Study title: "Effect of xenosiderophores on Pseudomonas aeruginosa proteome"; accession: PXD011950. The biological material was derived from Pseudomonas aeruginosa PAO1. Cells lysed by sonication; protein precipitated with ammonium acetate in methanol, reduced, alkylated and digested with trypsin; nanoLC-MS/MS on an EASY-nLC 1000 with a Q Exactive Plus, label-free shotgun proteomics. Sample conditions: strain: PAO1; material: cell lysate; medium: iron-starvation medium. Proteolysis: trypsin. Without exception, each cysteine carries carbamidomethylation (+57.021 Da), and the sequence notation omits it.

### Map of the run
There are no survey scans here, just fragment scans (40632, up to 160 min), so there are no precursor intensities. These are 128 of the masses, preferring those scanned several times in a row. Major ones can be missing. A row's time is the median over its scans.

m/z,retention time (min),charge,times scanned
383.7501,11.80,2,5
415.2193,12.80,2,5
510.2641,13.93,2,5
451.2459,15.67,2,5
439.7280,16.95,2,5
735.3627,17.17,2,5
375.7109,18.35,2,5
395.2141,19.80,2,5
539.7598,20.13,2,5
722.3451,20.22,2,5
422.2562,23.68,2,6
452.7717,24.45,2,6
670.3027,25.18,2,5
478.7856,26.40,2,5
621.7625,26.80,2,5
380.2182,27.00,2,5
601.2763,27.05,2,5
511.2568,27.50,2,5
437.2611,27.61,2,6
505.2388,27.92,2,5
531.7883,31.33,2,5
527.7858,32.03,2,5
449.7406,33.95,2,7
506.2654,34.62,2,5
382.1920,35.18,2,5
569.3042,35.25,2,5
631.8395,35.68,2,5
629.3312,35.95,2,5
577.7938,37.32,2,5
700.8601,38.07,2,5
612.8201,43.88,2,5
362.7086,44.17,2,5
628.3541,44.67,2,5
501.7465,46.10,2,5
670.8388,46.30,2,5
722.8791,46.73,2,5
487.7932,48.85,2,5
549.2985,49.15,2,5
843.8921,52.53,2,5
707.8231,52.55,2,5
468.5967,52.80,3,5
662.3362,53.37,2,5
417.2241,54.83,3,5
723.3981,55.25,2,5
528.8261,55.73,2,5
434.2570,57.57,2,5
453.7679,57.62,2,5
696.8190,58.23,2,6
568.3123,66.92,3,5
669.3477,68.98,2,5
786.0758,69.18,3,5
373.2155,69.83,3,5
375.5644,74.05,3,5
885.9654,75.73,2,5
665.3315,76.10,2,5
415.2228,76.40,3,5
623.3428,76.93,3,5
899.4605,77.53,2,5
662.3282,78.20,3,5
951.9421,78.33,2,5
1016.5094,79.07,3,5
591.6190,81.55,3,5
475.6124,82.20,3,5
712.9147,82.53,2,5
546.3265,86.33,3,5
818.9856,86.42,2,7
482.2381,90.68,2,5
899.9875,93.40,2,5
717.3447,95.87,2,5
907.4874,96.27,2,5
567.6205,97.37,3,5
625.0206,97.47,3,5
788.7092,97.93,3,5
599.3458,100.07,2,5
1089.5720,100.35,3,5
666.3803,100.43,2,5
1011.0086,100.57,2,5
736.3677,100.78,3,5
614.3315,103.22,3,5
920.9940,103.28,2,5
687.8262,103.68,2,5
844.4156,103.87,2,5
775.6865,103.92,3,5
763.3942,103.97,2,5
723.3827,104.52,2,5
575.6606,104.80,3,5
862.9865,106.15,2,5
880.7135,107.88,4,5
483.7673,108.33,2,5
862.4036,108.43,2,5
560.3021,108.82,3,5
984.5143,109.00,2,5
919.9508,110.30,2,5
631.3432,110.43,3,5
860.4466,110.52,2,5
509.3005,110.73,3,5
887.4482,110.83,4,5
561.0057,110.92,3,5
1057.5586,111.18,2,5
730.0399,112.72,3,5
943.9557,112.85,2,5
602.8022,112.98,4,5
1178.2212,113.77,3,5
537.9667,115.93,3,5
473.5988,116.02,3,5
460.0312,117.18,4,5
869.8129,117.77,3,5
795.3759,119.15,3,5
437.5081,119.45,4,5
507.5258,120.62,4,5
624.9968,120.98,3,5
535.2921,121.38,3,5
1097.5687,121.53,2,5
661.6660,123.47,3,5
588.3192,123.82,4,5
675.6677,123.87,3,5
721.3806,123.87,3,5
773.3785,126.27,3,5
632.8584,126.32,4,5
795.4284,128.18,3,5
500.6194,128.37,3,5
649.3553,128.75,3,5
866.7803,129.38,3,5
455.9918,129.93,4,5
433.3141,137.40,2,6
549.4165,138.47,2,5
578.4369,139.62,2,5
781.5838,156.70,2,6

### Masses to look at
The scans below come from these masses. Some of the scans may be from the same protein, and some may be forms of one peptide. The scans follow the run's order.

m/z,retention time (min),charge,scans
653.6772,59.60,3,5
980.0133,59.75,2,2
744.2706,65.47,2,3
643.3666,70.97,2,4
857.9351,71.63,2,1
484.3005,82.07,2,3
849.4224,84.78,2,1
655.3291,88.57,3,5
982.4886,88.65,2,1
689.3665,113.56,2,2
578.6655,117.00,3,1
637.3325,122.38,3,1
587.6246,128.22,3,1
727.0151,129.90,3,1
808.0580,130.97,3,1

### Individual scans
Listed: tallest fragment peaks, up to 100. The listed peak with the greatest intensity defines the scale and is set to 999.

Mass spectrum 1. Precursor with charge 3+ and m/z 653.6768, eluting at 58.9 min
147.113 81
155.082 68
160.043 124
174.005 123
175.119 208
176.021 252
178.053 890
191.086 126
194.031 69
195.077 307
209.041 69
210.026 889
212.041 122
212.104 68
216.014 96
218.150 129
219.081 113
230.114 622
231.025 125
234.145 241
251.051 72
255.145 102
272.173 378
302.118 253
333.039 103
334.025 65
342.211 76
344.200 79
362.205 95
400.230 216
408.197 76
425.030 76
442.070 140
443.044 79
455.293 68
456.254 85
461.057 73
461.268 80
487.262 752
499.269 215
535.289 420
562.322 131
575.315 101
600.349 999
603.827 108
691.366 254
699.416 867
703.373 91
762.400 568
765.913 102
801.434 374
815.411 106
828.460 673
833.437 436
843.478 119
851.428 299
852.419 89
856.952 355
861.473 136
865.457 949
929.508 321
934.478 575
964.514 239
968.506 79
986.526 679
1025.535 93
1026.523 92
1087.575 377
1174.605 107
Suggested sequence: TQQATREPLTAAETVQSK
Match confidence: 99%
Also possible: none in contention
From: Aminoglycoside phosphotransferase domain-containing protein (PA4701, Q9HV96)
Peak assignments: 147.113 y1, 212.104 b2-18, 230.114 b2, 234.145 y2, 362.205 y3, 408.197 b7^2+, 461.268 y4, 562.322 y5, 691.366 y6, 762.400 y7, 765.913 y14^2+, 801.434 y15^2+, 815.411 b7, 833.437 y8, 856.952 y16-17^2+, 865.457 y16^2+, 934.478 y9, 1025.535 b9

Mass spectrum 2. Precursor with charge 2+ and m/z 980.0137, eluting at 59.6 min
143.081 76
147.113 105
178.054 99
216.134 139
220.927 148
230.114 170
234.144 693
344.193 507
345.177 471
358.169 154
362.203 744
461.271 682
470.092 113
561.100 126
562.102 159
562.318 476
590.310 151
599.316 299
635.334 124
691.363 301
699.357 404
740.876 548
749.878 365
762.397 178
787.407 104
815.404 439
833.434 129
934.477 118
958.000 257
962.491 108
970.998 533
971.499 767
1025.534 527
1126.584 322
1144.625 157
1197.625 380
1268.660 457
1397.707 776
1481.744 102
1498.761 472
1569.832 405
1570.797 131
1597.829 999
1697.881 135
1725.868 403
Same neutral mass as scan 1, at another charge. Recurring here: scan 1's y2, y3, y4, y5, y6, y7, y8 and y9.
Suggested sequence: TQQATREPLTAAETVQSK
Match confidence: 99%
Also possible: none in contention
From: Aminoglycoside phosphotransferase domain-containing protein (PA4701, Q9HV96)
Peak assignments: 143.081 AA internal, 147.113 y1, 216.134 y2-18, 230.114 b2, 234.144 y2, 344.193 y3-18, 345.177 y3-17, 358.169 b3, 362.203 y3, 461.271 y4, 562.318 y5, 590.310 b11-18^2+, 599.316 b11^2+, 691.363 y6, 699.357 b13^2+, 740.876 b14-18^2+, 749.878 b14^2+, 762.397 y7, 787.407 a7, 815.404 b7, 833.434 y8, 934.477 y9, 970.998 precursor-18^2+, 971.499 precursor-17^2+, 1025.534 b9, 1126.584 b10, 1144.625 y11, 1197.625 b11, 1268.660 b12, 1397.707 b13, 1481.744 b14-17, 1498.761 b14, 1569.832 a15, 1597.829 b15, 1697.881 a16, 1725.868 b16

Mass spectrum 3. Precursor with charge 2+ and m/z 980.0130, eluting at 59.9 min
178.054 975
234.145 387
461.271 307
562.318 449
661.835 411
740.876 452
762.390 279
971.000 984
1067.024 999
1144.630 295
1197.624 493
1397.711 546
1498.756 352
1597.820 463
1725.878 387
The same precursor as scan 2 and at about the same time. Shared peaks include that scan's b14, b15, b16, y2, y4, y5, y7 and y11.
Suggested sequence: TQQATREPLTAAETVQSK
Match confidence: 90%
Also possible: none in contention
From: Aminoglycoside phosphotransferase domain-containing protein (PA4701, Q9HV96)
Peak assignments: 234.145 y2, 461.271 y4, 562.318 y5, 740.876 b14-18^2+, 762.390 y7, 971.000 precursor-18^2+, 1144.630 y11, 1197.624 b11, 1397.711 b13, 1498.756 b14, 1597.820 b15, 1725.878 b16

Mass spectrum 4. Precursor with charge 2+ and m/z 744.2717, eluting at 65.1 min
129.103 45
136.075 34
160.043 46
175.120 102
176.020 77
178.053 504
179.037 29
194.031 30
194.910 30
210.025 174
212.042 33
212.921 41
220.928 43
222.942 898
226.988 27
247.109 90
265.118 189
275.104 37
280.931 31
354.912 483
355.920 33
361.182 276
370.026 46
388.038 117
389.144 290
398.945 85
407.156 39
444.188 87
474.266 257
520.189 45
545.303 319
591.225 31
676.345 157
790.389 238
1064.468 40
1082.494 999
Suggested sequence: unassigned

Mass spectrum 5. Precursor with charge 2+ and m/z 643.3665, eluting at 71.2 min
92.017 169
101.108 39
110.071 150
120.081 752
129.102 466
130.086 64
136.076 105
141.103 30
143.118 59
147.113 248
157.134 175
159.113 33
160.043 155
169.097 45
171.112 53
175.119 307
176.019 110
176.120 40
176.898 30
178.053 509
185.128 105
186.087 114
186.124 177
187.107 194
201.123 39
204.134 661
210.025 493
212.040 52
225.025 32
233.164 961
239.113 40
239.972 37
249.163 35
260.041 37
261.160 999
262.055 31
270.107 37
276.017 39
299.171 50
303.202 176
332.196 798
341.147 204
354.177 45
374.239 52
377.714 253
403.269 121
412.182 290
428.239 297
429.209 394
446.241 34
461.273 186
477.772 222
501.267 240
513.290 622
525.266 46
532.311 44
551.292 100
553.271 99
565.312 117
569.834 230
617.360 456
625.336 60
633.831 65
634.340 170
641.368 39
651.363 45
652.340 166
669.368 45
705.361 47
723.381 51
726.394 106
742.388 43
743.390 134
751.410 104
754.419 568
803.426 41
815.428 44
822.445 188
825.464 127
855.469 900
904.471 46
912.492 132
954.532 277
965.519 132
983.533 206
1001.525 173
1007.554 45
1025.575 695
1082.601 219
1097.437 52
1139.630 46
Suggested sequence: FLAVTHGVSAVGK
Match confidence: 99%
Also possible: none in contention
From: Aminoglycoside phosphotransferase domain-containing protein (PA4701, Q9HV96)
Peak assignments: 101.108 Imm-K, 110.071 Imm-H, 120.081 Imm-F, 129.102 y1-18, 130.086 y1-17, 143.118 AV-28 internal, 147.113 y1, 157.134 LA-28 internal, 171.112 AV internal, 185.128 LA internal, 186.124 y2-18, 187.107 y2-17, 201.123 VT internal, 204.134 y2, 233.164 a2, 239.113 TH internal, 261.160 b2, 303.202 y3, 332.196 b3, 374.239 y4, 377.714 y8^2+, 428.239 y9^2+, 461.273 y5, 477.772 y10^2+, 513.290 y11^2+, 532.311 b5, 569.834 y12^2+, 617.360 y7, 651.363 b6-18, 669.368 b6, 726.394 b7, 754.419 y8, 825.464 b8, 855.469 y9, 912.492 b9, 954.532 y10, 965.519 b10-18, 983.533 b10, 1007.554 y11-18, 1025.575 y11, 1082.601 b11, 1139.630 b12

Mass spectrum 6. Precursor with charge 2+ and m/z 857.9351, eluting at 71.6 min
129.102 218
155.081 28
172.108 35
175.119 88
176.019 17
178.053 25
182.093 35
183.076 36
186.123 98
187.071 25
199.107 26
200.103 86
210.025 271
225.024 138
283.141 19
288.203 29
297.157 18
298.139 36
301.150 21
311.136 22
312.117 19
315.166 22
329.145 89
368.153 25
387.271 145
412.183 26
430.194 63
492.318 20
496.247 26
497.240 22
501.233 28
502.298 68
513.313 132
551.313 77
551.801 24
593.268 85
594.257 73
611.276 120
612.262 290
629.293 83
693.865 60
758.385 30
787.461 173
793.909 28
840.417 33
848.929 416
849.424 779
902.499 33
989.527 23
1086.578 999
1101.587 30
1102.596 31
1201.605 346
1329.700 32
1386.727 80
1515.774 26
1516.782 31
Suggested sequence: QAEGKDPSDATLDVIR
Match confidence: 99%
Also possible: none in contention
From: Aminoglycoside phosphotransferase domain-containing protein (PA4701, Q9HV96)
Peak assignments: 172.108 a2, 175.119 y1, 182.093 b2-18, 183.076 b2-17, 186.123 GK internal, 187.071 EG internal, 200.103 b2, 288.203 y2, 297.157 EGK-18 internal, 301.150 a3, 311.136 b3-18, 312.117 b3-17, 315.166 EGK internal, 329.145 b3, 368.153 b4-18, 387.271 y3, 430.194 EGKD internal, 496.247 b5-18, 497.240 b5-17, 502.298 y4, 611.276 b6-18, 612.262 b6-17, 629.293 b6, 693.865 y13^2+, 758.385 y14^2+, 787.461 y7, 793.909 y15^2+, 848.929 precursor-18^2+, 849.424 precursor-17^2+, 902.499 y8, 989.527 y9, 1086.578 y10, 1201.605 y11, 1329.700 y12, 1386.727 y13, 1515.774 y14, 1516.782 y14 M+1

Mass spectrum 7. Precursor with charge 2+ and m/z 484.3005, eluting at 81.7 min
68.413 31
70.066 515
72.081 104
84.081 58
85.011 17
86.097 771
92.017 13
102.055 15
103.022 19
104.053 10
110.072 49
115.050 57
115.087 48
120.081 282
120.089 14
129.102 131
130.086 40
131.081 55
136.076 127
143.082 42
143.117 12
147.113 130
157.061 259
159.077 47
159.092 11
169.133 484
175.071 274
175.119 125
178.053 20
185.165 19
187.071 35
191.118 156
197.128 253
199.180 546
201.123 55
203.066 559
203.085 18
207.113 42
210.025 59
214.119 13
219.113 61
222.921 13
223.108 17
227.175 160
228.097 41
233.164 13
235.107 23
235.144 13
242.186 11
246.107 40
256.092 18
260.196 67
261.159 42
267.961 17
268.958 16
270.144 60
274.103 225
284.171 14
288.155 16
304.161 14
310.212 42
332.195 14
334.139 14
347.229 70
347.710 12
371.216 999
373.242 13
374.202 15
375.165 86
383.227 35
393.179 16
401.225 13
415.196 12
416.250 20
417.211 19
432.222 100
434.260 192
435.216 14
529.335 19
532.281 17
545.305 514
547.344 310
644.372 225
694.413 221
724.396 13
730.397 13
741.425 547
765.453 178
Suggested sequence: LLPVLQER
Match confidence: 99%
Also possible: none in contention
From: Aminoglycoside phosphotransferase domain-containing protein (PA4701, Q9HV96)
Peak assignments: 70.066 Imm-P, 72.081 Imm-V, 86.097 Imm-L/I, 102.055 Imm-E, 169.133 PV-28 internal, 175.119 y1, 197.128 PV internal, 199.180 a2, 227.175 b2, 304.161 y2, 310.212 LPV internal, 371.216 y6^2+, 415.196 y3-17, 432.222 y3, 545.305 y4, 644.372 y5, 724.396 y6-17, 741.425 y6
Probably co-isolated: SDAFLSSIK, 2+, precursor 484.26. Ions: 147.113 y1, 203.066 b2, 260.196 y2, 274.103 b3, 347.229 y3, 434.260 y4, 547.344 y5, 694.413 y6, 765.453 y7

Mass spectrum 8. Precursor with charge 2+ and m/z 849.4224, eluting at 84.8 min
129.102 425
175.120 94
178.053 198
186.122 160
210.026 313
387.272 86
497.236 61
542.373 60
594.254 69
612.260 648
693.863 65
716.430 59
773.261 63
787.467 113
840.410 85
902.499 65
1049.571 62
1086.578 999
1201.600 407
Compared with scan 6, the neutral mass is about 17.03 Da lighter. Recurring here: scan 6's y1, y3, y7, y8, y10, y11 and y13^2+. Shifted by that mass: that scan's b6 to 612.260.
Suggested sequence: (pyro)-QAEGKDPSDATLDVIR
Match confidence: 99%
Also possible: none in contention
From: Aminoglycoside phosphotransferase domain-containing protein (PA4701, Q9HV96)
Peak assignments: 175.120 y1, 186.122 GK internal, 387.272 y3, 497.236 b5, 594.254 b6-18, 612.260 b6, 693.863 y13^2+, 716.430 y6, 787.467 y7, 840.410 precursor-18^2+, 902.499 y8, 1086.578 y10, 1201.600 y11

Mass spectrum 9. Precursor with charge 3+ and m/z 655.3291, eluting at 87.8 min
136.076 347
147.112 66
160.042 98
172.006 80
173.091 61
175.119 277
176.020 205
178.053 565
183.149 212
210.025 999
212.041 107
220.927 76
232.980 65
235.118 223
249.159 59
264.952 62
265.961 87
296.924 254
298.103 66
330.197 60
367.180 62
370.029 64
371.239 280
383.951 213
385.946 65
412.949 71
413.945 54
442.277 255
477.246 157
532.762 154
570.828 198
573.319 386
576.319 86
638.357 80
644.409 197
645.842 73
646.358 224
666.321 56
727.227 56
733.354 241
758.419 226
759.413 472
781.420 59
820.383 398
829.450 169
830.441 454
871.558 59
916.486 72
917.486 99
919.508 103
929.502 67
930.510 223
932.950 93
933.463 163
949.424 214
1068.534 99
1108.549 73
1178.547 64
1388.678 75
Suggested sequence: VPLEHPLGTAESCMAPVR
Match confidence: 99%
Also possible: none in contention
From: Aminoglycoside phosphotransferase domain-containing protein (PA4701, Q9HV96)
Peak assignments: 175.119 y1, 367.180 y6^2+, 371.239 y3, 442.277 y4, 477.246 PLEH internal, 573.319 y5, 576.319 b5, 733.354 y6, 820.383 y7, 932.950 y17^2+, 949.424 y8, 1178.547 y11, 1388.678 y13

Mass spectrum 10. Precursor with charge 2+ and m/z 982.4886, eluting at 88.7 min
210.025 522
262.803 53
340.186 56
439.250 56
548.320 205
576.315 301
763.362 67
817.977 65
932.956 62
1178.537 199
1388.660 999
Same neutral mass as scan 9, at another charge. The peaks in common include scan 9's b5, y11, y13 and y17^2+.
Suggested sequence: VPLEHPLGTAESCMAPVR
Match confidence: 60%
Also possible: none in contention
From: Aminoglycoside phosphotransferase domain-containing protein (PA4701, Q9HV96), if the peptide is right
Peak assignments: 340.186 PLE internal, 439.250 b4, 548.320 a5, 576.315 b5, 763.362 y14^2+, 932.956 y17^2+, 1178.537 y11, 1388.660 y13

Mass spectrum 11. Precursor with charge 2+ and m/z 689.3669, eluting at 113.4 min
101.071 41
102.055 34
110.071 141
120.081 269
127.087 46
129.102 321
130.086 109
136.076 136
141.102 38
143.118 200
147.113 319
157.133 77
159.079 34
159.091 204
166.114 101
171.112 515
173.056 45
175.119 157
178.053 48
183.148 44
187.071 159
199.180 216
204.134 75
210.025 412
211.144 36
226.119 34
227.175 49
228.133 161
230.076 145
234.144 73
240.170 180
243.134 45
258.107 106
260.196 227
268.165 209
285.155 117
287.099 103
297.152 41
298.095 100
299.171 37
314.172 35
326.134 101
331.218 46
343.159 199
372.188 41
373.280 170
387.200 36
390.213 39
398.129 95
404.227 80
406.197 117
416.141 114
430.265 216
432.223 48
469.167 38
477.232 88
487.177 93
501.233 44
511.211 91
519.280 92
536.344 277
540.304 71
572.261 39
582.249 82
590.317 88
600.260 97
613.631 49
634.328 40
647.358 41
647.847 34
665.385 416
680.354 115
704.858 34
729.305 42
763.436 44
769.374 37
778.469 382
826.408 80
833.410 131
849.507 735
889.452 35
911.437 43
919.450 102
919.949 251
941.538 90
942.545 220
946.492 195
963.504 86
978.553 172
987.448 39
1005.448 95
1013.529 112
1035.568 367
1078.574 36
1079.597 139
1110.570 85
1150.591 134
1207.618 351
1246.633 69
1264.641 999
Suggested sequence: IGGDGEAIEYLLK
Match confidence: 99%
Also possible: none in contention
From: Aminoglycoside phosphotransferase domain-containing protein (PA4701, Q9HV96)
Peak assignments: 102.055 Imm-E, 129.102 y1-18, 130.086 y1-17, 136.076 Imm-Y, 143.118 a2, 147.113 y1, 171.112 b2, 173.056 GD internal, 187.071 GE internal, 199.180 LL-28 internal, 227.175 LL internal, 228.133 b3, 230.076 GGD internal, 243.134 IE internal, 258.107 GEA internal, 260.196 y2, 287.099 GGDG internal, 314.172 EAI internal, 343.159 b4, 373.280 y3, 406.197 IEY internal, 477.232 AIEY internal, 511.211 b6-18, 519.280 IEYL internal, 536.344 y4, 582.249 b7-18, 600.260 b7, 665.385 y5, 680.354 precursor-18^2+, 778.469 y6, 849.507 y7, 978.553 y8, 987.448 b10-18, 1005.448 b10, 1035.568 y9, 1150.591 y10, 1207.618 y11, 1246.633 y12-18, 1264.641 y12

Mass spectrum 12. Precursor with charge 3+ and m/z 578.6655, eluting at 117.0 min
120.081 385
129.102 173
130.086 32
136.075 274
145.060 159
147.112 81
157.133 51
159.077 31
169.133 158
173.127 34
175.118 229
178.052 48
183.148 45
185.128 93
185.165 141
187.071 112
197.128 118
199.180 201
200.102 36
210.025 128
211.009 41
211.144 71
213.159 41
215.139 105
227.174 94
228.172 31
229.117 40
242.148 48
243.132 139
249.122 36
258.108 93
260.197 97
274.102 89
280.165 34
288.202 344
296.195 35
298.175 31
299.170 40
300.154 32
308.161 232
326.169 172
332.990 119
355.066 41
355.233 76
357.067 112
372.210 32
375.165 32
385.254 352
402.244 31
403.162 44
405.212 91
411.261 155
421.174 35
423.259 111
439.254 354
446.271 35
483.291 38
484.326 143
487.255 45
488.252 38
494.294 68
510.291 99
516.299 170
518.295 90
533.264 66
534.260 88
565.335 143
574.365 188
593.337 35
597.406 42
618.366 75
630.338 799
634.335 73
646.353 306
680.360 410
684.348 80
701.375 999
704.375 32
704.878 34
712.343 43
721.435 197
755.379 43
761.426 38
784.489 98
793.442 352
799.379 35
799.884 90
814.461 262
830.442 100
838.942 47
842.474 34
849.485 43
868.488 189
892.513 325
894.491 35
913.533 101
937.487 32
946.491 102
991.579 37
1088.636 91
Suggested sequence: ILQAGYPVVIDAAYLK
Match confidence: 99%
Also possible: none in contention
From: Aminoglycoside phosphotransferase domain-containing protein (PA4701, Q9HV96)
Peak assignments: 129.102 y1-18, 130.086 y1-17, 136.075 Imm-Y, 147.112 y1, 199.180 a2, 227.174 b2, 258.108 DAA internal, 260.197 y2, 296.195 PVV internal, 300.154 IDA internal, 355.233 b3, 421.174 DAAY internal, 423.259 y3, 483.291 b5, 494.294 y4, 565.335 y5, 646.353 b6, 680.360 y6, 793.442 y7, 842.474 b8, 892.513 y8, 991.579 y9, 1088.636 y10

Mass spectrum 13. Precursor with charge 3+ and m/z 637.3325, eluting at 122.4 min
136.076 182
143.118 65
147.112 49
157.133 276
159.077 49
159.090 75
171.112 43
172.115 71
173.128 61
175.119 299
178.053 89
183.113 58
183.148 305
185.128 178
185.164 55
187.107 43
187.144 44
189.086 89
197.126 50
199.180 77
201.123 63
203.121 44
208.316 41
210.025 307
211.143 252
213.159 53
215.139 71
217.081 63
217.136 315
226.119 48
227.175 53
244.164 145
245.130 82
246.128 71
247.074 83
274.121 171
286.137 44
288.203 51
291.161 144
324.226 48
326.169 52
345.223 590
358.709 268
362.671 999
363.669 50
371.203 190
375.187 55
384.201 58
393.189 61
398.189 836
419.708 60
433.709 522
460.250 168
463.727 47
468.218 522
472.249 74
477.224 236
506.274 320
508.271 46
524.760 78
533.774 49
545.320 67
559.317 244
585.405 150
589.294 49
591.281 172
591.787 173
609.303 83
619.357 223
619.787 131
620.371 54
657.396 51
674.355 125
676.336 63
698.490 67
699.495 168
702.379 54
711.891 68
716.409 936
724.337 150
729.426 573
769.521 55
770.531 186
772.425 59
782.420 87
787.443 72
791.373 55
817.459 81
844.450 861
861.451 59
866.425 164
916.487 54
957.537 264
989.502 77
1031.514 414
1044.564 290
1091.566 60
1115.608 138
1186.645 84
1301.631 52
Suggested sequence: RVDTHDAASLDGLVDGIR
Match confidence: 99%
Also possible: none in contention
From: Aminoglycoside phosphotransferase domain-containing protein (PA4701, Q9HV96)
Peak assignments: 143.118 GL-28 internal, 159.077 AS internal, 171.112 GL internal, 173.128 SL-28 internal, 175.119 y1, 183.113 SL-18 internal, 185.164 LV-28 internal, 189.086 DT-28 internal, 201.123 SL internal, 213.159 LV internal, 217.081 DT internal, 286.137 LDG internal, 288.203 y2, 345.223 y3, 362.671 b6^2+, 371.203 b3, 398.189 b7^2+, 433.709 b8^2+, 460.250 y4, 468.218 b9-18^2+, 472.249 b4, 477.224 b9^2+, 524.760 b10-18^2+, 533.774 b10^2+, 559.317 y5, 591.281 b11^2+, 591.787 b11^2+ M+1, 609.303 b5, 619.787 b12^2+, 676.336 b13^2+, 724.337 b6, 729.426 y7, 844.450 y8, 957.537 y9, 1044.564 y10, 1115.608 y11, 1186.645 y12

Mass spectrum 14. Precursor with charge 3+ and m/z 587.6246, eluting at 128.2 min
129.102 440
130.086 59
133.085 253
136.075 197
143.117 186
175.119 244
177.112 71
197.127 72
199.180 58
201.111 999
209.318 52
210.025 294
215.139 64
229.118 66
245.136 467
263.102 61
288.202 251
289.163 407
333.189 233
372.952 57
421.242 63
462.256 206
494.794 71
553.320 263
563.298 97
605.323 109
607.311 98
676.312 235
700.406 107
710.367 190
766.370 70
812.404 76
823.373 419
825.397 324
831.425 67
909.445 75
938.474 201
Suggested sequence: KPMDFGFLDFTSLDK
Match confidence: 90%
Also possible: none in contention
From: Aminoglycoside phosphotransferase domain-containing protein (PA4701, Q9HV96)
Peak assignments: 129.102 y1-18, 130.086 y1-17, 462.256 y4, 563.298 y5, 676.312 b6, 710.367 y6, 823.373 b7, 825.397 y7, 938.474 y8

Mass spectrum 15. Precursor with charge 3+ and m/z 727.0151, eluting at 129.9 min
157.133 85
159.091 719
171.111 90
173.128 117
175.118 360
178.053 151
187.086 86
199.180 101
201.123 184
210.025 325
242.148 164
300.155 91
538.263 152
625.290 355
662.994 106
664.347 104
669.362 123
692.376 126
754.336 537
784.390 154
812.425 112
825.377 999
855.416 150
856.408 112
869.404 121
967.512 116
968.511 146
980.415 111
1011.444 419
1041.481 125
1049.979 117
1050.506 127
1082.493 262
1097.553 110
Suggested sequence: ADLQQLDALEAWAESSFER
Match confidence: 99%
Also possible: none in contention
From: Aminoglycoside phosphotransferase domain-containing protein (PA4701, Q9HV96)
Peak assignments: 159.091 Imm-W, 175.118 y1, 242.148 LQ internal, 300.155 b3, 538.263 y4, 625.290 y5, 669.362 b6, 754.336 y6, 784.390 b7, 825.377 y7, 855.416 b8, 968.511 b9, 1011.444 y8, 1082.493 y9, 1097.553 b10

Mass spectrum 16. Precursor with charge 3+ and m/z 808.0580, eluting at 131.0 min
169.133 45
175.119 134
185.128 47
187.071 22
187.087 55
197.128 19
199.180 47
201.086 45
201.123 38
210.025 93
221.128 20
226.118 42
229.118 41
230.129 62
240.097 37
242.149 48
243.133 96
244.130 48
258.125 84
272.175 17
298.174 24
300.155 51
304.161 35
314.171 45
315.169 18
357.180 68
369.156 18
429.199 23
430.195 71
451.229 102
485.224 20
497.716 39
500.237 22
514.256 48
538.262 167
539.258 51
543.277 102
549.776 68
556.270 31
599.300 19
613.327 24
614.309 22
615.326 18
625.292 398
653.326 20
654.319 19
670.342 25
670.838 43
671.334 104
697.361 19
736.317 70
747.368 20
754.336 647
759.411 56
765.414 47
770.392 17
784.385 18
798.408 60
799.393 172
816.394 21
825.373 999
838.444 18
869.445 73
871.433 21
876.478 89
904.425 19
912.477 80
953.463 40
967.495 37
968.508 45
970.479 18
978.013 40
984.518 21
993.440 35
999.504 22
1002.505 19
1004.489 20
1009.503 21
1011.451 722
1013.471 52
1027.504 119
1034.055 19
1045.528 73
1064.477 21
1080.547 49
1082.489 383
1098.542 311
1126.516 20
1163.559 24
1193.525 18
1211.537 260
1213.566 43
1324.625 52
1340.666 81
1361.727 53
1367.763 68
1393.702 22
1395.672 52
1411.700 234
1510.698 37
Compared with scan 15, this peptide measures about 243.13 Da heavier. Recurring here: scan 15's y1, y4, y5, y6, y7, y8 and y9. Moved by the same mass: that scan's b3 to 543.277 (b5 here), b6 to 912.477 (b8 here), b7 to 1027.504 (b9 here), b8 to 1098.542 (b10 here), b10 to 1340.666 (b12 here).
Suggested sequence: DKADLQQLDALEAWAESSFER
Match confidence: 99%
Also possible: none in contention
From: Aminoglycoside phosphotransferase domain-containing protein (PA4701, Q9HV96)
Peak assignments: 175.119 y1, 185.128 AL internal, 187.071 AD internal, 201.086 EA internal, 201.123 DL-28 internal, 226.118 y3^2+, 229.118 DL internal, 230.129 AW-28 internal, 242.149 LQ internal, 243.133 LE internal, 244.130 b2, 258.125 AW internal, 300.155 ADL internal, 304.161 y2, 314.171 ALE internal, 315.169 b3, 369.156 y6-17^2+, 429.199 DALE internal, 430.195 b4, 451.229 y3, 497.716 y8-17^2+, 514.256 b9^2+, 538.262 y4, 543.277 b5, 549.776 b10^2+, 625.292 y5, 653.326 b6-18, 670.838 b12^2+, 671.334 b6, 754.336 y6, 799.393 b7, 825.373 y7, 912.477 b8, 993.440 y8-18, 999.504 a9, 1009.503 b9-18, 1011.451 y8, 1027.504 b9, 1064.477 y9-18, 1082.489 y9, 1098.542 b10, 1193.525 y10-18, 1211.537 y10, 1324.625 y11, 1340.666 b12, 1393.702 b13-18, 1411.700 b13

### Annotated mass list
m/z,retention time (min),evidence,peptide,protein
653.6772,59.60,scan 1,TQQATREPLTAAETVQSK,Aminoglycoside phosphotransferase domain-containing protein (Q9HV96)
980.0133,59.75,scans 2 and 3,TQQATREPLTAAETVQSK,Aminoglycoside phosphotransferase domain-containing protein (Q9HV96)
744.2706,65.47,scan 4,unknown,-
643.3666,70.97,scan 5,FLAVTHGVSAVGK,Aminoglycoside phosphotransferase domain-containing protein (Q9HV96)
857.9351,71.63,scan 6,QAEGKDPSDATLDVIR,Aminoglycoside phosphotransferase domain-containing protein (Q9HV96)
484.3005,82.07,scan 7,LLPVLQER,Aminoglycoside phosphotransferase domain-containing protein (Q9HV96)
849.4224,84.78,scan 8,(pyro)-QAEGKDPSDATLDVIR,Aminoglycoside phosphotransferase domain-containing protein (Q9HV96)
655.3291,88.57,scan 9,VPLEHPLGTAESCMAPVR,Aminoglycoside phosphotransferase domain-containing protein (Q9HV96)
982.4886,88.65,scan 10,VPLEHPLGTAESCMAPVR (uncertain),"Aminoglycoside phosphotransferase domain-containing protein (Q9HV96), if the peptide is right"
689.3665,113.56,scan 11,IGGDGEAIEYLLK,Aminoglycoside phosphotransferase domain-containing protein (Q9HV96)
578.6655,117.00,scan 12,ILQAGYPVVIDAAYLK,Aminoglycoside phosphotransferase domain-containing protein (Q9HV96)
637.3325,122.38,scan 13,RVDTHDAASLDGLVDGIR,Aminoglycoside phosphotransferase domain-containing protein (Q9HV96)
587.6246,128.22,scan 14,KPMDFGFLDFTSLDK,Aminoglycoside phosphotransferase domain-containing protein (Q9HV96)
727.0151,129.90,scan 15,ADLQQLDALEAWAESSFER,Aminoglycoside phosphotransferase domain-containing protein (Q9HV96)
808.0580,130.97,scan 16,DKADLQQLDALEAWAESSFER,Aminoglycoside phosphotransferase domain-containing protein (Q9HV96)

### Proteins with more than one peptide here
- Scans 1, 2, 3, 5, 6, 7, 8, 9, 11, 12, 13, 14, 15 and 16: 11 peptides of Aminoglycoside phosphotransferase domain-containing protein (PA4701, Q9HV96). These scans cover residues 44-58, 93-105, 146-163, 175-203, 337-349, 410-425 and 463-514 of its 520 residues. Scan 10 may belong here too.